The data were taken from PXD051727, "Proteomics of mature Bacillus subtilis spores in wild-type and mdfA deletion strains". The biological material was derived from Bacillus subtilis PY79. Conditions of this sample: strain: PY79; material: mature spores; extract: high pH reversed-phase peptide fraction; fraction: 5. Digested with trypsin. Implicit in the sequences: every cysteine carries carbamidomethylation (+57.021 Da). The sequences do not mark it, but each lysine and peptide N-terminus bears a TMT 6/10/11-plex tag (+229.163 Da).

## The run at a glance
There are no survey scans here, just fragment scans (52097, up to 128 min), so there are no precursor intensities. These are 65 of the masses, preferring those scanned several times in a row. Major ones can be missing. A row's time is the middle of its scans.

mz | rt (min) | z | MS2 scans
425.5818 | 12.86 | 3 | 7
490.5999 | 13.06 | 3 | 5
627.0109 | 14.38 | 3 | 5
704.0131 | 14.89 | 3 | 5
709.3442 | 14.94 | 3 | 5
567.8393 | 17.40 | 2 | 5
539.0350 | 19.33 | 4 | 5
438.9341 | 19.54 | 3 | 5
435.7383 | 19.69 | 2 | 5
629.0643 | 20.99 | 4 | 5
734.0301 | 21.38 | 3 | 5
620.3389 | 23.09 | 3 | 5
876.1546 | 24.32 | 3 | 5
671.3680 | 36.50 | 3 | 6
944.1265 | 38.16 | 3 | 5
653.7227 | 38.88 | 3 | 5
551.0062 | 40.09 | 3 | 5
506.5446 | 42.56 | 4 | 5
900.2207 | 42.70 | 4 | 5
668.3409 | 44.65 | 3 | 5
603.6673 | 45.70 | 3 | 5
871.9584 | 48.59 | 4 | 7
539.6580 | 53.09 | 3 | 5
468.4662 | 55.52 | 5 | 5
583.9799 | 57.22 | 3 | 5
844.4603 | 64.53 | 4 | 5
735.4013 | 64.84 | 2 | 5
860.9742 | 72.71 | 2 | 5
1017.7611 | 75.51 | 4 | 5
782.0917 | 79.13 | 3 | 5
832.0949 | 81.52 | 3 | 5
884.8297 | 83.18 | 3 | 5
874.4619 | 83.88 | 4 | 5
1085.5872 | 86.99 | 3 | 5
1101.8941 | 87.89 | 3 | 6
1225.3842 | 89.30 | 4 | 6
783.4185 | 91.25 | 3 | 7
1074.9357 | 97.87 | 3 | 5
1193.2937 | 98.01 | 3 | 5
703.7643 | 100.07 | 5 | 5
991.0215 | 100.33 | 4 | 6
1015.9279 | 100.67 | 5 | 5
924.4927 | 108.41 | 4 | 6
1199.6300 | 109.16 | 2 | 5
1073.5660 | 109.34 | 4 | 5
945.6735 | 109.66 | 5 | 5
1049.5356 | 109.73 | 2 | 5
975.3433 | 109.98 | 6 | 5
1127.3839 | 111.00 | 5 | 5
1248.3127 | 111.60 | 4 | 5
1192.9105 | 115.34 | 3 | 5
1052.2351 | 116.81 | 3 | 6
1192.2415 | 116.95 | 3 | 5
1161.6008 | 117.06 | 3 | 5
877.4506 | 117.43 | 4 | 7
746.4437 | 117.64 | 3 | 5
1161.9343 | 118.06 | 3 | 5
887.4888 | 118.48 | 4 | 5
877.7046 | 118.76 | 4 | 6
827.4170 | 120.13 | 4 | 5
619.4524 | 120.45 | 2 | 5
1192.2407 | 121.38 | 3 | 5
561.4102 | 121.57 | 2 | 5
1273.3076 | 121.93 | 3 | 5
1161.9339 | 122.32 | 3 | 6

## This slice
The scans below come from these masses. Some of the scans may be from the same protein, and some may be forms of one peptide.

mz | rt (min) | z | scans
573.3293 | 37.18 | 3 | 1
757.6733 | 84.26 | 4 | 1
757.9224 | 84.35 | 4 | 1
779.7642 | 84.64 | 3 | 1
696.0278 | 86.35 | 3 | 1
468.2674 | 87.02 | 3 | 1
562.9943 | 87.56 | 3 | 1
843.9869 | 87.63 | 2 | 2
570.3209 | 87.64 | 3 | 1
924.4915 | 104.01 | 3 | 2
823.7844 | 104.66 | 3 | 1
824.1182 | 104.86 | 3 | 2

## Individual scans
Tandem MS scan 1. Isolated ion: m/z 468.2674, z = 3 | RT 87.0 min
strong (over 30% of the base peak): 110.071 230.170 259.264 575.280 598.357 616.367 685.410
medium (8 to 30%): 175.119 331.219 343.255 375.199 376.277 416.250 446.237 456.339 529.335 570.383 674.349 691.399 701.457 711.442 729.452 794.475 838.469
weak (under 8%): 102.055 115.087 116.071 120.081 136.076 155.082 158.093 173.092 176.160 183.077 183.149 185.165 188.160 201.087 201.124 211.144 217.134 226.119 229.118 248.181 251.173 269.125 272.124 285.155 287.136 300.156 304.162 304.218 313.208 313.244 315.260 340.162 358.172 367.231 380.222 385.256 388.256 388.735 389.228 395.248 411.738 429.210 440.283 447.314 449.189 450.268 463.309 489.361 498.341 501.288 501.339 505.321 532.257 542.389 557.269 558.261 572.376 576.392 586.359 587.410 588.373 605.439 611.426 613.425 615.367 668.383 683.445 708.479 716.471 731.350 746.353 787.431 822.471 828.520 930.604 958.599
Candidate peptides: {"WLSLVEAAER": "99%"}
Peak annotations: {"immonium E": 102.055, "y1-NH3": 158.093, "int. EA-CO": 173.092, "y1": 175.119, "int. EA-H2O": 183.077, "int. EA": 201.087, "int. LS": 201.124, "int. VE": 229.118, "tag ion": 230.170, "int. EAA": 272.124, "y2-NH3": 287.136, "int. VEA": 300.156, "y2": 304.162, "y3-NH3": 358.172, "y3": 375.199, "a1": 388.256, "b1": 416.250, "y4-NH3": 429.210, "y4": 446.237, "a2": 501.339, "b2": 529.335, "y5-H2O": 557.269, "y5": 575.280, "a3": 588.373, "b3-H2O": 598.357, "b3": 616.367, "y6": 674.349, "a4": 701.457, "b4-H2O": 711.442, "b4": 729.452, "y7": 787.431, "b5": 828.520}

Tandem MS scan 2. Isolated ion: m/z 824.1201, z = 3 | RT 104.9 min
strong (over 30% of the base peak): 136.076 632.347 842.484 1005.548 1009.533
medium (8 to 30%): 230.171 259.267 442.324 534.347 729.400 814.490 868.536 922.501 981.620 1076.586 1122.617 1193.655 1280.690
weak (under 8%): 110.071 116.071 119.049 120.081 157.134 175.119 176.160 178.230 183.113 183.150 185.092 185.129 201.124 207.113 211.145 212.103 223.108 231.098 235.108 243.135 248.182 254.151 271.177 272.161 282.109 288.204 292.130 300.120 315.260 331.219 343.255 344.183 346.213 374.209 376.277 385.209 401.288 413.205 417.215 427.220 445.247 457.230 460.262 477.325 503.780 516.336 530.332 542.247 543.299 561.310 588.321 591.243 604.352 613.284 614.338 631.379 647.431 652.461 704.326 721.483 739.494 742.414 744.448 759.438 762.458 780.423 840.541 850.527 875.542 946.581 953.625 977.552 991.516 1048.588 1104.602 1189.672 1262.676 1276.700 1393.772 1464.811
Candidate peptides: {"TETAPLYALSAISYQTELLR at M+1": "99%"}
Peak annotations: {"immonium Y": 136.076, "int. AL-CO": 157.134, "y1": 175.119, "int. LS-H2O": 183.113, "int. PL-CO": 183.150, "int. AL": 185.129, "int. LS": 201.124, "int. YA-CO": 207.113, "int. PL": 211.145, "tag ion": 230.171, "int. ET": 231.098, "int. YA": 235.108, "int. EL": 243.135, "int. ALS-H2O": 254.151, "y2-NH3": 271.177, "int. ALS": 272.161, "y2": 288.204, "int. YQ": 292.130, "b1": 331.219, "int. TEL": 344.183, "int. PLY": 374.209, "y3": 401.288, "int. APLY": 445.247, "b2": 460.262, "y4": 530.332, "b3-H2O": 543.299, "b3": 561.310, "y10-H2O^2": 588.321, "a4": 604.352, "b4-H2O": 614.338, "y5": 631.379, "b4": 632.347, "b5": 729.400, "y6-NH3": 742.414, "y6": 759.438, "a6": 814.490, "b6": 842.484, "y7": 922.501, "a7": 977.552, "y8-H2O": 991.516, "b7": 1005.548, "y8": 1009.533, "a8": 1048.588, "b8": 1076.586, "y9-H2O": 1104.602, "y9": 1122.617, "b9": 1189.672, "y10": 1193.655, "y11-H2O": 1262.676, "b10": 1276.700, "y11": 1280.690, "y12": 1393.772, "y13": 1464.811}

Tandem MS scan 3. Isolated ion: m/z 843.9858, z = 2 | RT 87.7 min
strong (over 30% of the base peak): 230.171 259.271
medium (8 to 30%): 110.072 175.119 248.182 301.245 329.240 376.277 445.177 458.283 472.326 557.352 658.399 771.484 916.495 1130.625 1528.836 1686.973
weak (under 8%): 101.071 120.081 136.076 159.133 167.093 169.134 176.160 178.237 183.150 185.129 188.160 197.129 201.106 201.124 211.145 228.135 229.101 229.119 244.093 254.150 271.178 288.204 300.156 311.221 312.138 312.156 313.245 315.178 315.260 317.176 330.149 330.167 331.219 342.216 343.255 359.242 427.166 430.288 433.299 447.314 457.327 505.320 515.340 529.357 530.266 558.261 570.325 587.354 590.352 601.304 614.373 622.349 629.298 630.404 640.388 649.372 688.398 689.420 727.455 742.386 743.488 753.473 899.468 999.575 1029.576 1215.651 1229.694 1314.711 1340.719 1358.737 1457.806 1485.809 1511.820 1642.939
Candidate peptides: {"VEVTIPMTDLALR": "99%"}
Peak annotations: {"y1": 175.119, "tag ion": 230.171, "y2-NH3": 271.178, "y2": 288.204, "int. DLA": 300.156, "a1": 301.245, "int. PMT-H2O": 312.138, "int. EVT-H2O": 312.156, "b1": 329.240, "int. PMT": 330.149, "int. EVT": 330.167, "y3-NH3": 342.216, "y3": 359.242, "a2": 430.288, "int. PMTD": 445.177, "b2": 458.283, "y4": 472.326, "a3": 529.357, "b3": 557.352, "int. PMTDL": 558.261, "y5-NH3": 570.325, "y5": 587.354, "int. PMTDLA": 629.298, "a4": 630.404, "b4-H2O": 640.388, "b4": 658.399, "y6": 688.398, "a5": 743.488, "b5-H2O": 753.473, "b5": 771.484, "y8-NH3": 899.468, "y8": 916.495, "b7": 999.575, "y9": 1029.576, "y10": 1130.625, "b9": 1215.651, "y11": 1229.694, "y12-H2O": 1340.719, "y12": 1358.737, "precursor": 1686.973}

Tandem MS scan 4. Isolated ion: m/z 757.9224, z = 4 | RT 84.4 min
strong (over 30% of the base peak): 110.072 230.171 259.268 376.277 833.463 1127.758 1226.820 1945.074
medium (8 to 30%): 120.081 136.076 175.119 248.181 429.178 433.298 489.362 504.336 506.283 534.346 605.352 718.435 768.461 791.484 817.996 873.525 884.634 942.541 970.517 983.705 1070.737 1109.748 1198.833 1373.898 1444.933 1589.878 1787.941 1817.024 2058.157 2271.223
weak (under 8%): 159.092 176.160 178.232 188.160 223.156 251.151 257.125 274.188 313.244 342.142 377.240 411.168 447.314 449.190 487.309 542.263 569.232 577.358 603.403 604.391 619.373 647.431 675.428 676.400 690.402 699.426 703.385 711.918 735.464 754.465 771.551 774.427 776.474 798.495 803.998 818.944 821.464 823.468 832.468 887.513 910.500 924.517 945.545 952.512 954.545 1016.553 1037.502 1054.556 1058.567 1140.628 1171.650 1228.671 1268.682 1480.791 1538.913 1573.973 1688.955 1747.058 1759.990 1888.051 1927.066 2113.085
Candidate peptides: {"FEVIDHIGAGAVSEKELGPFQAVR at M+1": "99%"}
Peak annotations: {"immonium H": 110.072, "immonium F": 120.081, "y1": 175.119, "tag ion": 230.171, "int. GAGA": 257.125, "y2": 274.188, "b1": 377.240, "b2": 506.283, "a3": 577.358, "b3": 605.352, "int. SEKE": 703.385, "b4": 718.435, "y7": 774.427, "b5": 833.463, "y8": 887.513, "b6-H2O": 952.512, "b6": 970.517, "y9": 1016.553, "b8": 1140.628, "b10": 1268.682, "y12": 1589.878, "y13": 1688.955, "y14": 1759.990, "y15": 1817.024, "y16": 1888.051, "y17-H2O": 1927.066, "y17": 1945.074, "y18": 2058.157}

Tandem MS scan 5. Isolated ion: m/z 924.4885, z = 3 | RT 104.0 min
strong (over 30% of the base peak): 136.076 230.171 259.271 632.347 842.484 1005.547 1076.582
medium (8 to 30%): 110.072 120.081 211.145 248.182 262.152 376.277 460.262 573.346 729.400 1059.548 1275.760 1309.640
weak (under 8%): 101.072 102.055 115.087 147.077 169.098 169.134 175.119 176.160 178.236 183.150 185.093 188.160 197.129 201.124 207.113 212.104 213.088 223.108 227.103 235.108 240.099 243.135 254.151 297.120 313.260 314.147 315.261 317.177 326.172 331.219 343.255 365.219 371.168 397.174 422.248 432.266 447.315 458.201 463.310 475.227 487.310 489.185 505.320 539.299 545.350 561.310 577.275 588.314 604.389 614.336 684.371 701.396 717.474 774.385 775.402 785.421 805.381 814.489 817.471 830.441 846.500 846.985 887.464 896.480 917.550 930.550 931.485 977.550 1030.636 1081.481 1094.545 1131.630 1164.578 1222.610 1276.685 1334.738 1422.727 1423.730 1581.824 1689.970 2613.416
Candidate peptides: {"TETAPLYALSAISYQTELLRGDQ at M+2": "99%"}
Peak annotations: {"immonium Q": 101.072, "immonium E": 102.055, "immonium Y": 136.076, "y1": 147.077, "int. AP": 169.098, "int. PL-CO": 183.150, "int. LS": 201.124, "int. YA-CO": 207.113, "int. PL": 211.145, "tag ion": 230.171, "int. YA": 235.108, "int. EL": 243.135, "b1": 331.219, "a2": 432.266, "y4-NH3": 458.201, "b2": 460.262, "y4": 475.227, "b3": 561.310, "y5": 588.314, "b4-H2O": 614.336, "b4": 632.347, "y6-NH3": 684.371, "y6": 701.396, "b5": 729.400, "a6": 814.489, "y7": 830.441, "b6": 842.484, "y8": 931.485, "a7": 977.550, "b7": 1005.547, "y9": 1059.548, "b8": 1076.582, "y10": 1222.610, "y11": 1309.640, "y12": 1422.727, "y12 isotope": 1423.730}

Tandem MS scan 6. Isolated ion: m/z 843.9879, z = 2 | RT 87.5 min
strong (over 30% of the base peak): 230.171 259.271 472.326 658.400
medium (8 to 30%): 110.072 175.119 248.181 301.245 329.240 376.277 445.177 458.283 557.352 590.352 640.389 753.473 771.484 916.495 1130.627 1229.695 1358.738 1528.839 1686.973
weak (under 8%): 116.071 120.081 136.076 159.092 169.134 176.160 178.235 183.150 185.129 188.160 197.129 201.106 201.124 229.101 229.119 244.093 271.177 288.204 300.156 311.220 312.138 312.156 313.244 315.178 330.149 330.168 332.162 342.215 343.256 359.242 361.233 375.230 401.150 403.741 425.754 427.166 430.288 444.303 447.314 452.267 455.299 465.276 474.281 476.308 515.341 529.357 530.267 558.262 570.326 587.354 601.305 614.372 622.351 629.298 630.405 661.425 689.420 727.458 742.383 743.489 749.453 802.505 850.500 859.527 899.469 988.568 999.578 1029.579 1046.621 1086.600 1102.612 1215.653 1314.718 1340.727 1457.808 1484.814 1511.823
Same precursor as scan 3 and at about the same time. The peaks in common include that scan's y3, y4, y5, y8, y9, y10, y11 and y12.
Candidate peptides: {"VEVTIPMTDLALR": "99%"}
Peak annotations: {"y1": 175.119, "int. LA": 185.129, "int. PM-CO": 201.106, "int. VT": 201.124, "int. PM": 229.101, "int. EV": 229.119, "tag ion": 230.171, "y2-NH3": 271.177, "y2": 288.204, "int. DLA": 300.156, "a1": 301.245, "int. PMT-H2O": 312.138, "int. EVT-H2O": 312.156, "b1": 329.240, "int. PMT": 330.149, "int. EVT": 330.168, "y3-NH3": 342.215, "y3": 359.242, "a2": 430.288, "int. PMTD": 445.177, "y4-NH3": 455.299, "b2": 458.283, "y4": 472.326, "a3": 529.357, "b3": 557.352, "int. PMTDL": 558.262, "y5-NH3": 570.326, "y5": 587.354, "int. PMTDLA": 629.298, "a4": 630.405, "b4-H2O": 640.389, "b4": 658.400, "a5": 743.489, "b5-H2O": 753.473, "b5": 771.484, "y8-NH3": 899.469, "y8": 916.495, "b7": 999.578, "y9": 1029.579, "y10": 1130.627, "b9": 1215.653, "y11": 1229.695, "y12-H2O": 1340.727, "y12": 1358.738, "precursor": 1686.973}

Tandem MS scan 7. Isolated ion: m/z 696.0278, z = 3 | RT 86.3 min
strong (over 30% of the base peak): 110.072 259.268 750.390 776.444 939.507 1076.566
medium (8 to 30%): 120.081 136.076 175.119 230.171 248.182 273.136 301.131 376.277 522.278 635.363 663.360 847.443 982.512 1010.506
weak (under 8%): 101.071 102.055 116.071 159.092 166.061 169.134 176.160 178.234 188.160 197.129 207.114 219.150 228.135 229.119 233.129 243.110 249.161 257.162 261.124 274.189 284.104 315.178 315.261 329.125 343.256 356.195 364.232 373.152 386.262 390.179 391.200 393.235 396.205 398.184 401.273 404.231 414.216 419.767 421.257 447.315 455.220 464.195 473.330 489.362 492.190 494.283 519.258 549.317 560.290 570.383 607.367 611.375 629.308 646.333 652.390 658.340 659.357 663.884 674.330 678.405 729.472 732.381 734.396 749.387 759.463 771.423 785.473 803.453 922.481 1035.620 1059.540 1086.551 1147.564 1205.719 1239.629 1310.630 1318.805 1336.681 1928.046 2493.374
Candidate peptides: {"YELDPYHYINQFVR": "99%"}
Peak annotations: {"immonium Q": 101.071, "immonium E": 102.055, "immonium H": 110.072, "immonium F": 120.081, "immonium Y": 136.076, "y1": 175.119, "int. IN": 228.135, "int. LD": 229.119, "tag ion": 230.171, "int. PY-CO": 233.129, "int. NQ": 243.110, "y2-NH3": 257.162, "int. PY": 261.124, "int. YH-CO": 273.136, "y2": 274.189, "int. YH": 301.131, "int. INQ": 356.195, "int. NQF": 390.179, "int. YIN": 391.200, "b1": 393.235, "int. PYH": 398.184, "y3-NH3": 404.231, "int. HYI": 414.216, "y3": 421.257, "int. YHY": 464.195, "a2": 494.283, "int. YINQ": 519.258, "b2": 522.278, "y4": 549.317, "a3": 607.367, "b3": 635.363, "y5-NH3": 646.333, "y5": 663.360, "int. PYHYI": 674.330, "b4-H2O": 732.381, "b4": 750.390, "y6": 776.444, "b5": 847.443, "y7-NH3": 922.481, "y7": 939.507, "a6": 982.512, "b6": 1010.506, "y8-NH3": 1059.540, "y8": 1076.566, "b7": 1147.564, "y9": 1239.629, "b8": 1310.630, "y10": 1336.681}

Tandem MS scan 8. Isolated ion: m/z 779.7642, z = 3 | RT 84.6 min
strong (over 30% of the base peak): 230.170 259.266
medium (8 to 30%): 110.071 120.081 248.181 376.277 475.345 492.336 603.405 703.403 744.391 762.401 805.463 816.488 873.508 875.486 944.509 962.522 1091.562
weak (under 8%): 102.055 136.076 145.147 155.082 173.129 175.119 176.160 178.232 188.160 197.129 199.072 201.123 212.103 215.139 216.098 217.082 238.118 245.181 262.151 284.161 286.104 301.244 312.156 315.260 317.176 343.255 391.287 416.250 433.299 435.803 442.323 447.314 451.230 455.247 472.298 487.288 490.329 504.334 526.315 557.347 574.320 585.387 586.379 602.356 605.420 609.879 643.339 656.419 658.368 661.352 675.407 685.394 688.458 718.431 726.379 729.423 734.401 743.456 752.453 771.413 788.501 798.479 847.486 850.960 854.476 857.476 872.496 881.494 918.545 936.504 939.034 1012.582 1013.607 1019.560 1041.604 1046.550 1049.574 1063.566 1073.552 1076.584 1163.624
Candidate peptides: {"WASSTLSEISQLSN[Deamidated]QVK": "99%"}
Peak annotations: {"immonium E": 102.055, "tag ion": 230.170, "y1": 376.277, "b1": 416.250, "y2": 475.345, "b2": 487.288, "b3": 574.320, "y3-NH3": 586.379, "y3": 603.405, "b4-H2O": 643.339, "b4": 661.352, "y4": 718.431, "a5": 734.401, "b5-H2O": 744.391, "b5": 762.401, "y5": 805.463, "a6": 847.486, "b6-H2O": 857.476, "b6": 875.486, "y6": 918.545, "b7-H2O": 944.509, "b7": 962.522, "a8": 1063.566, "b8-H2O": 1073.552, "b8": 1091.562}

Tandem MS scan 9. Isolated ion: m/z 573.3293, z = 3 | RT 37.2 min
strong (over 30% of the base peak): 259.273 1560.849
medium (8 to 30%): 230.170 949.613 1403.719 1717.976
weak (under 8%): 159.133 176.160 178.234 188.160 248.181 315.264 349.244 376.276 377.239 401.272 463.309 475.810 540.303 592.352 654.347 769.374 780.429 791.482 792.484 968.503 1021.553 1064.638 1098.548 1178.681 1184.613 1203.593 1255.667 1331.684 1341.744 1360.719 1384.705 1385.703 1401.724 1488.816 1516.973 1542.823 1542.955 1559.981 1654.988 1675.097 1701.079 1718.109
Candidate peptides: {"FYNDKESK": "90%"}
Peak annotations: {"tag ion": 230.170, "a1": 349.244, "y1": 376.276, "b1": 377.239, "y2": 463.309, "b2": 540.303, "y3": 592.352, "b3": 654.347, "b4": 769.374, "y4": 949.613, "y5": 1064.638, "y6": 1178.681, "b6": 1255.667, "y7": 1341.744, "precursor": 1717.976}

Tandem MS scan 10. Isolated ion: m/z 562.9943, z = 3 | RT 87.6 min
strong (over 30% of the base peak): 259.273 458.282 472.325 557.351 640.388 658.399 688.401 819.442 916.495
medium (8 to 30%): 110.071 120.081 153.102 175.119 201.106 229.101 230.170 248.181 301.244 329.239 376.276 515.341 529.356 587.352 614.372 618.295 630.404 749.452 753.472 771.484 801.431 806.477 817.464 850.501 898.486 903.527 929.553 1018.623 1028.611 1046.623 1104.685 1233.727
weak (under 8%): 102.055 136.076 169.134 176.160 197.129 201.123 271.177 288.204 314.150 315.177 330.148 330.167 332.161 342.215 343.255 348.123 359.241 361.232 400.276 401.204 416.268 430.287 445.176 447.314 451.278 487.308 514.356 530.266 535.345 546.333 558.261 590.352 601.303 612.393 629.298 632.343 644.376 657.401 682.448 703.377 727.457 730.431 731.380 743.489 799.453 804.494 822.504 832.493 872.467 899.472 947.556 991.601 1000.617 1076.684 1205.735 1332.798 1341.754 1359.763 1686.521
The same neutral mass as scan 6, in a different charge state and at about the same time. Recurring here: that scan's b4, b5, y1, y2, y3, y4, y5 and y8.
Candidate peptides: {"VEVTIPMTDLALR": "99%"}
Peak annotations: {"immonium E": 102.055, "y1": 175.119, "int. PM-CO": 201.106, "int. VT": 201.123, "int. PM": 229.101, "tag ion": 230.170, "y2-NH3": 271.177, "y2": 288.204, "a1": 301.244, "b1": 329.239, "int. PMT": 330.148, "int. EVT": 330.167, "y3-NH3": 342.215, "int. MTD": 348.123, "y3": 359.241, "int. TDLA": 401.204, "a2": 430.287, "int. PMTD": 445.176, "b2": 458.282, "y4": 472.325, "a3": 529.356, "b3": 557.351, "int. PMTDL": 558.261, "y5": 587.352, "int. PMTDLA": 629.298, "a4": 630.404, "b4-H2O": 640.388, "b4": 658.399, "y6": 688.401, "a5": 743.489, "b5-H2O": 753.472, "b5": 771.484, "y7-H2O": 801.431, "y7": 819.442, "y8-H2O": 898.486, "y8-NH3": 899.472, "y8": 916.495}

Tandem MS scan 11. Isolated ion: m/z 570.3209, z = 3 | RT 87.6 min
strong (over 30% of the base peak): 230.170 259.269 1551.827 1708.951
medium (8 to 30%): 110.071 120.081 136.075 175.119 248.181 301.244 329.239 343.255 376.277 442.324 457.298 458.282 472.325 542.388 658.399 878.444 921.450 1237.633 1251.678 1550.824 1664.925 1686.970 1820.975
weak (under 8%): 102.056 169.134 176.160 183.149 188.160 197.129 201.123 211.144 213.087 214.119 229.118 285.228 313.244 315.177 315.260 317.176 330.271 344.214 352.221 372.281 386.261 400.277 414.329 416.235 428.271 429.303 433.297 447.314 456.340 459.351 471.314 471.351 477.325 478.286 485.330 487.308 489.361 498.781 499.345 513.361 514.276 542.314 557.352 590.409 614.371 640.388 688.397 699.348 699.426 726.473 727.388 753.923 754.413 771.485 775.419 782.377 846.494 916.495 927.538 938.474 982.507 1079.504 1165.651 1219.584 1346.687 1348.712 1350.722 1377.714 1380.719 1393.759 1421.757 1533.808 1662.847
Compared with scan 6, this peptide measures about 21.98 Da heavier. Recurring here: that scan's b1, b2, b3, b4, b5, y1 and y4. Moved by the same mass: scan 6's b9 to 1237.633, y8 to 938.474, y11 to 1251.678, y12 to 1380.719.
Candidate peptides: {"VEVTIPMTDLALR with a sodium ion in place of a proton (+21.982 Da) (unlocalised)": "90%"}
Peak annotations: {"immonium E": 102.056, "y1": 175.119, "tag ion": 230.170, "a1": 301.244, "b1": 329.239, "b2": 458.282, "y4": 472.325, "b3": 557.352, "b4-H2O": 640.388, "b4": 658.399, "b5": 771.485, "y8-NH3": 921.450, "y8": 938.474, "b9": 1237.633, "y11": 1251.678, "b10": 1350.722, "y12": 1380.719, "a11": 1393.759, "b11": 1421.757, "precursor": 1708.951}

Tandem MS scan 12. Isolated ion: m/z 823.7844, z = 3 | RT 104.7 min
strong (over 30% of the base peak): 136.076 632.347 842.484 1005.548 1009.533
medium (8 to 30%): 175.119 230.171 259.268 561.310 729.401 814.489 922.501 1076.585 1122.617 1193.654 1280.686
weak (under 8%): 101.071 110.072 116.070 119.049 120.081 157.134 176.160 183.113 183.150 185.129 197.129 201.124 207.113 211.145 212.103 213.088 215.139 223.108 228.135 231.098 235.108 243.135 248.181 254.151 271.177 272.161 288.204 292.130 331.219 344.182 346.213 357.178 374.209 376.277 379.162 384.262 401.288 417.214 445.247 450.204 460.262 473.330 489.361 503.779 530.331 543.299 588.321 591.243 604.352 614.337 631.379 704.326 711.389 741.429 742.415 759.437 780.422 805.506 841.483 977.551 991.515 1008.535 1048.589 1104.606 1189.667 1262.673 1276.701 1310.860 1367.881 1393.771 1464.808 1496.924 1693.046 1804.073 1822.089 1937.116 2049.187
Candidate peptides: {"TETAPLYALSAISYQTELLR": "99%"}
Peak annotations: {"immonium Q": 101.071, "immonium Y": 136.076, "int. AL-CO": 157.134, "y1": 175.119, "int. LS-H2O": 183.113, "int. PL-CO": 183.150, "int. AL": 185.129, "int. LS": 201.124, "int. YA-CO": 207.113, "int. PL": 211.145, "int. ET-H2O": 213.088, "int. EL-CO": 215.139, "tag ion": 230.171, "int. ET": 231.098, "int. YA": 235.108, "int. EL": 243.135, "int. ALS-H2O": 254.151, "y2-NH3": 271.177, "int. ALS": 272.161, "y2": 288.204, "int. YQ": 292.130, "b1": 331.219, "int. TEL": 344.182, "int. PLY": 374.209, "int. SYQ": 379.162, "y3-NH3": 384.262, "y3": 401.288, "int. APLY": 445.247, "b2": 460.262, "y4": 530.331, "b3-H2O": 543.299, "b3": 561.310, "y10-H2O^2": 588.321, "a4": 604.352, "b4-H2O": 614.337, "y5": 631.379, "b4": 632.347, "b5-H2O": 711.389, "b5": 729.401, "y6-H2O": 741.429, "y6-NH3": 742.415, "y6": 759.437, "a6": 814.489, "b6": 842.484, "y7": 922.501, "a7": 977.551, "y8-H2O": 991.515, "b7": 1005.548, "y8": 1009.533, "a8": 1048.589, "b8": 1076.585, "y9-H2O": 1104.606, "y9": 1122.617, "b9": 1189.667, "y10": 1193.654, "y11-H2O": 1262.673, "b10": 1276.701, "y11": 1280.686, "y12": 1393.771, "y13": 1464.808}

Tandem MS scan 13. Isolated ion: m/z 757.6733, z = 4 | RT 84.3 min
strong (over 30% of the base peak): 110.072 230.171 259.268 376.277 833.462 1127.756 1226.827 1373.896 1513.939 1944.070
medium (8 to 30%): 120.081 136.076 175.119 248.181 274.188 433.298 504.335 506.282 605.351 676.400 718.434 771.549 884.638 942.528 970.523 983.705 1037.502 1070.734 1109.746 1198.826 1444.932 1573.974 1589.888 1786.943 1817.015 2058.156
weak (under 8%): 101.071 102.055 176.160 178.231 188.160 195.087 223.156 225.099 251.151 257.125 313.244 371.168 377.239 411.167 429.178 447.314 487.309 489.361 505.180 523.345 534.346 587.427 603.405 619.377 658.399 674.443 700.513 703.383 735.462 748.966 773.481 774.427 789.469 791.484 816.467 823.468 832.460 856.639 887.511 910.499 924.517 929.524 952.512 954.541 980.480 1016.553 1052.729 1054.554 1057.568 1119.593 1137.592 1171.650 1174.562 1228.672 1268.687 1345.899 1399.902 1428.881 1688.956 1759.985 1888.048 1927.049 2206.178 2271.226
Candidate peptides: {"FEVIDHIGAGAVSEKELGPFQAVR": "99%"}
Peak annotations: {"immonium Q": 101.071, "immonium E": 102.055, "immonium H": 110.072, "immonium F": 120.081, "y1": 175.119, "tag ion": 230.171, "int. GAGA": 257.125, "y2": 274.188, "b1": 377.239, "b2": 506.282, "b3": 605.351, "int. SEKE": 703.383, "b4": 718.434, "y7": 774.427, "b5": 833.462, "y8": 887.511, "a6": 942.528, "b6-H2O": 952.512, "b6": 970.523, "y9": 1016.553, "b10": 1268.687, "y12": 1589.888, "y13": 1688.956, "y14": 1759.985, "y15": 1817.015, "y16": 1888.048, "y17-H2O": 1927.049, "y18": 2058.156}

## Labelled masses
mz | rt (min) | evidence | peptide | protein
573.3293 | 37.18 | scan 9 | FYNDKESK | yvyD
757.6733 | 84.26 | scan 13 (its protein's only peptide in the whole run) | FEVIDHIGAGAVSEKELGPFQAVR | moeA (rests on one peptide)
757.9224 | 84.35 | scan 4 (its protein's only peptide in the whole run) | FEVIDHIGAGAVSEKELGPFQAVR at M+1 | moeA (rests on one peptide)
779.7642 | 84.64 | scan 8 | WASSTLSEISQLSN[Deamidated]QVK | ytlQ
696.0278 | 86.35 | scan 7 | YELDPYHYINQFVR | ytlQ
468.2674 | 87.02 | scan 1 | WLSLVEAAER | ytlQ
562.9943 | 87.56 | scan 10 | VEVTIPMTDLALR | yvyD
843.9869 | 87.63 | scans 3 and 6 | VEVTIPMTDLALR | yvyD
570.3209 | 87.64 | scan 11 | VEVTIPMTDLALR + a sodium ion in place of a proton (+21.982 Da) (site open) | yvyD
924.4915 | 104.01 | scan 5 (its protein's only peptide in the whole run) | TETAPLYALSAISYQTELLRGDQ at M+2 | rsmE (rests on one peptide)
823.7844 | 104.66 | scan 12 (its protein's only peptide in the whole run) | TETAPLYALSAISYQTELLR | rsmE (rests on one peptide)
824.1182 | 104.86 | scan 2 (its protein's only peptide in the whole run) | TETAPLYALSAISYQTELLR at M+1 | rsmE (rests on one peptide)

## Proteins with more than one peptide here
- Scans 1, 7 and 8: 3 peptides of Uncharacterized protein YtlQ (ytlQ, O34471). These scans cover residues 14-27, 33-42 and 116-132 of its 304 residues.
- Scans 2, 5 and 12: 2 peptides of Ribosomal RNA small subunit methyltransferase E (rsmE, P54461). These scans cover residues 234-256 of its 256 residues.
- Scans 3, 6, 9, 10 and 11: 2 peptides of Ribosome hibernation promotion factor (yvyD, P28368). These scans cover residues 45-65 of its 189 residues.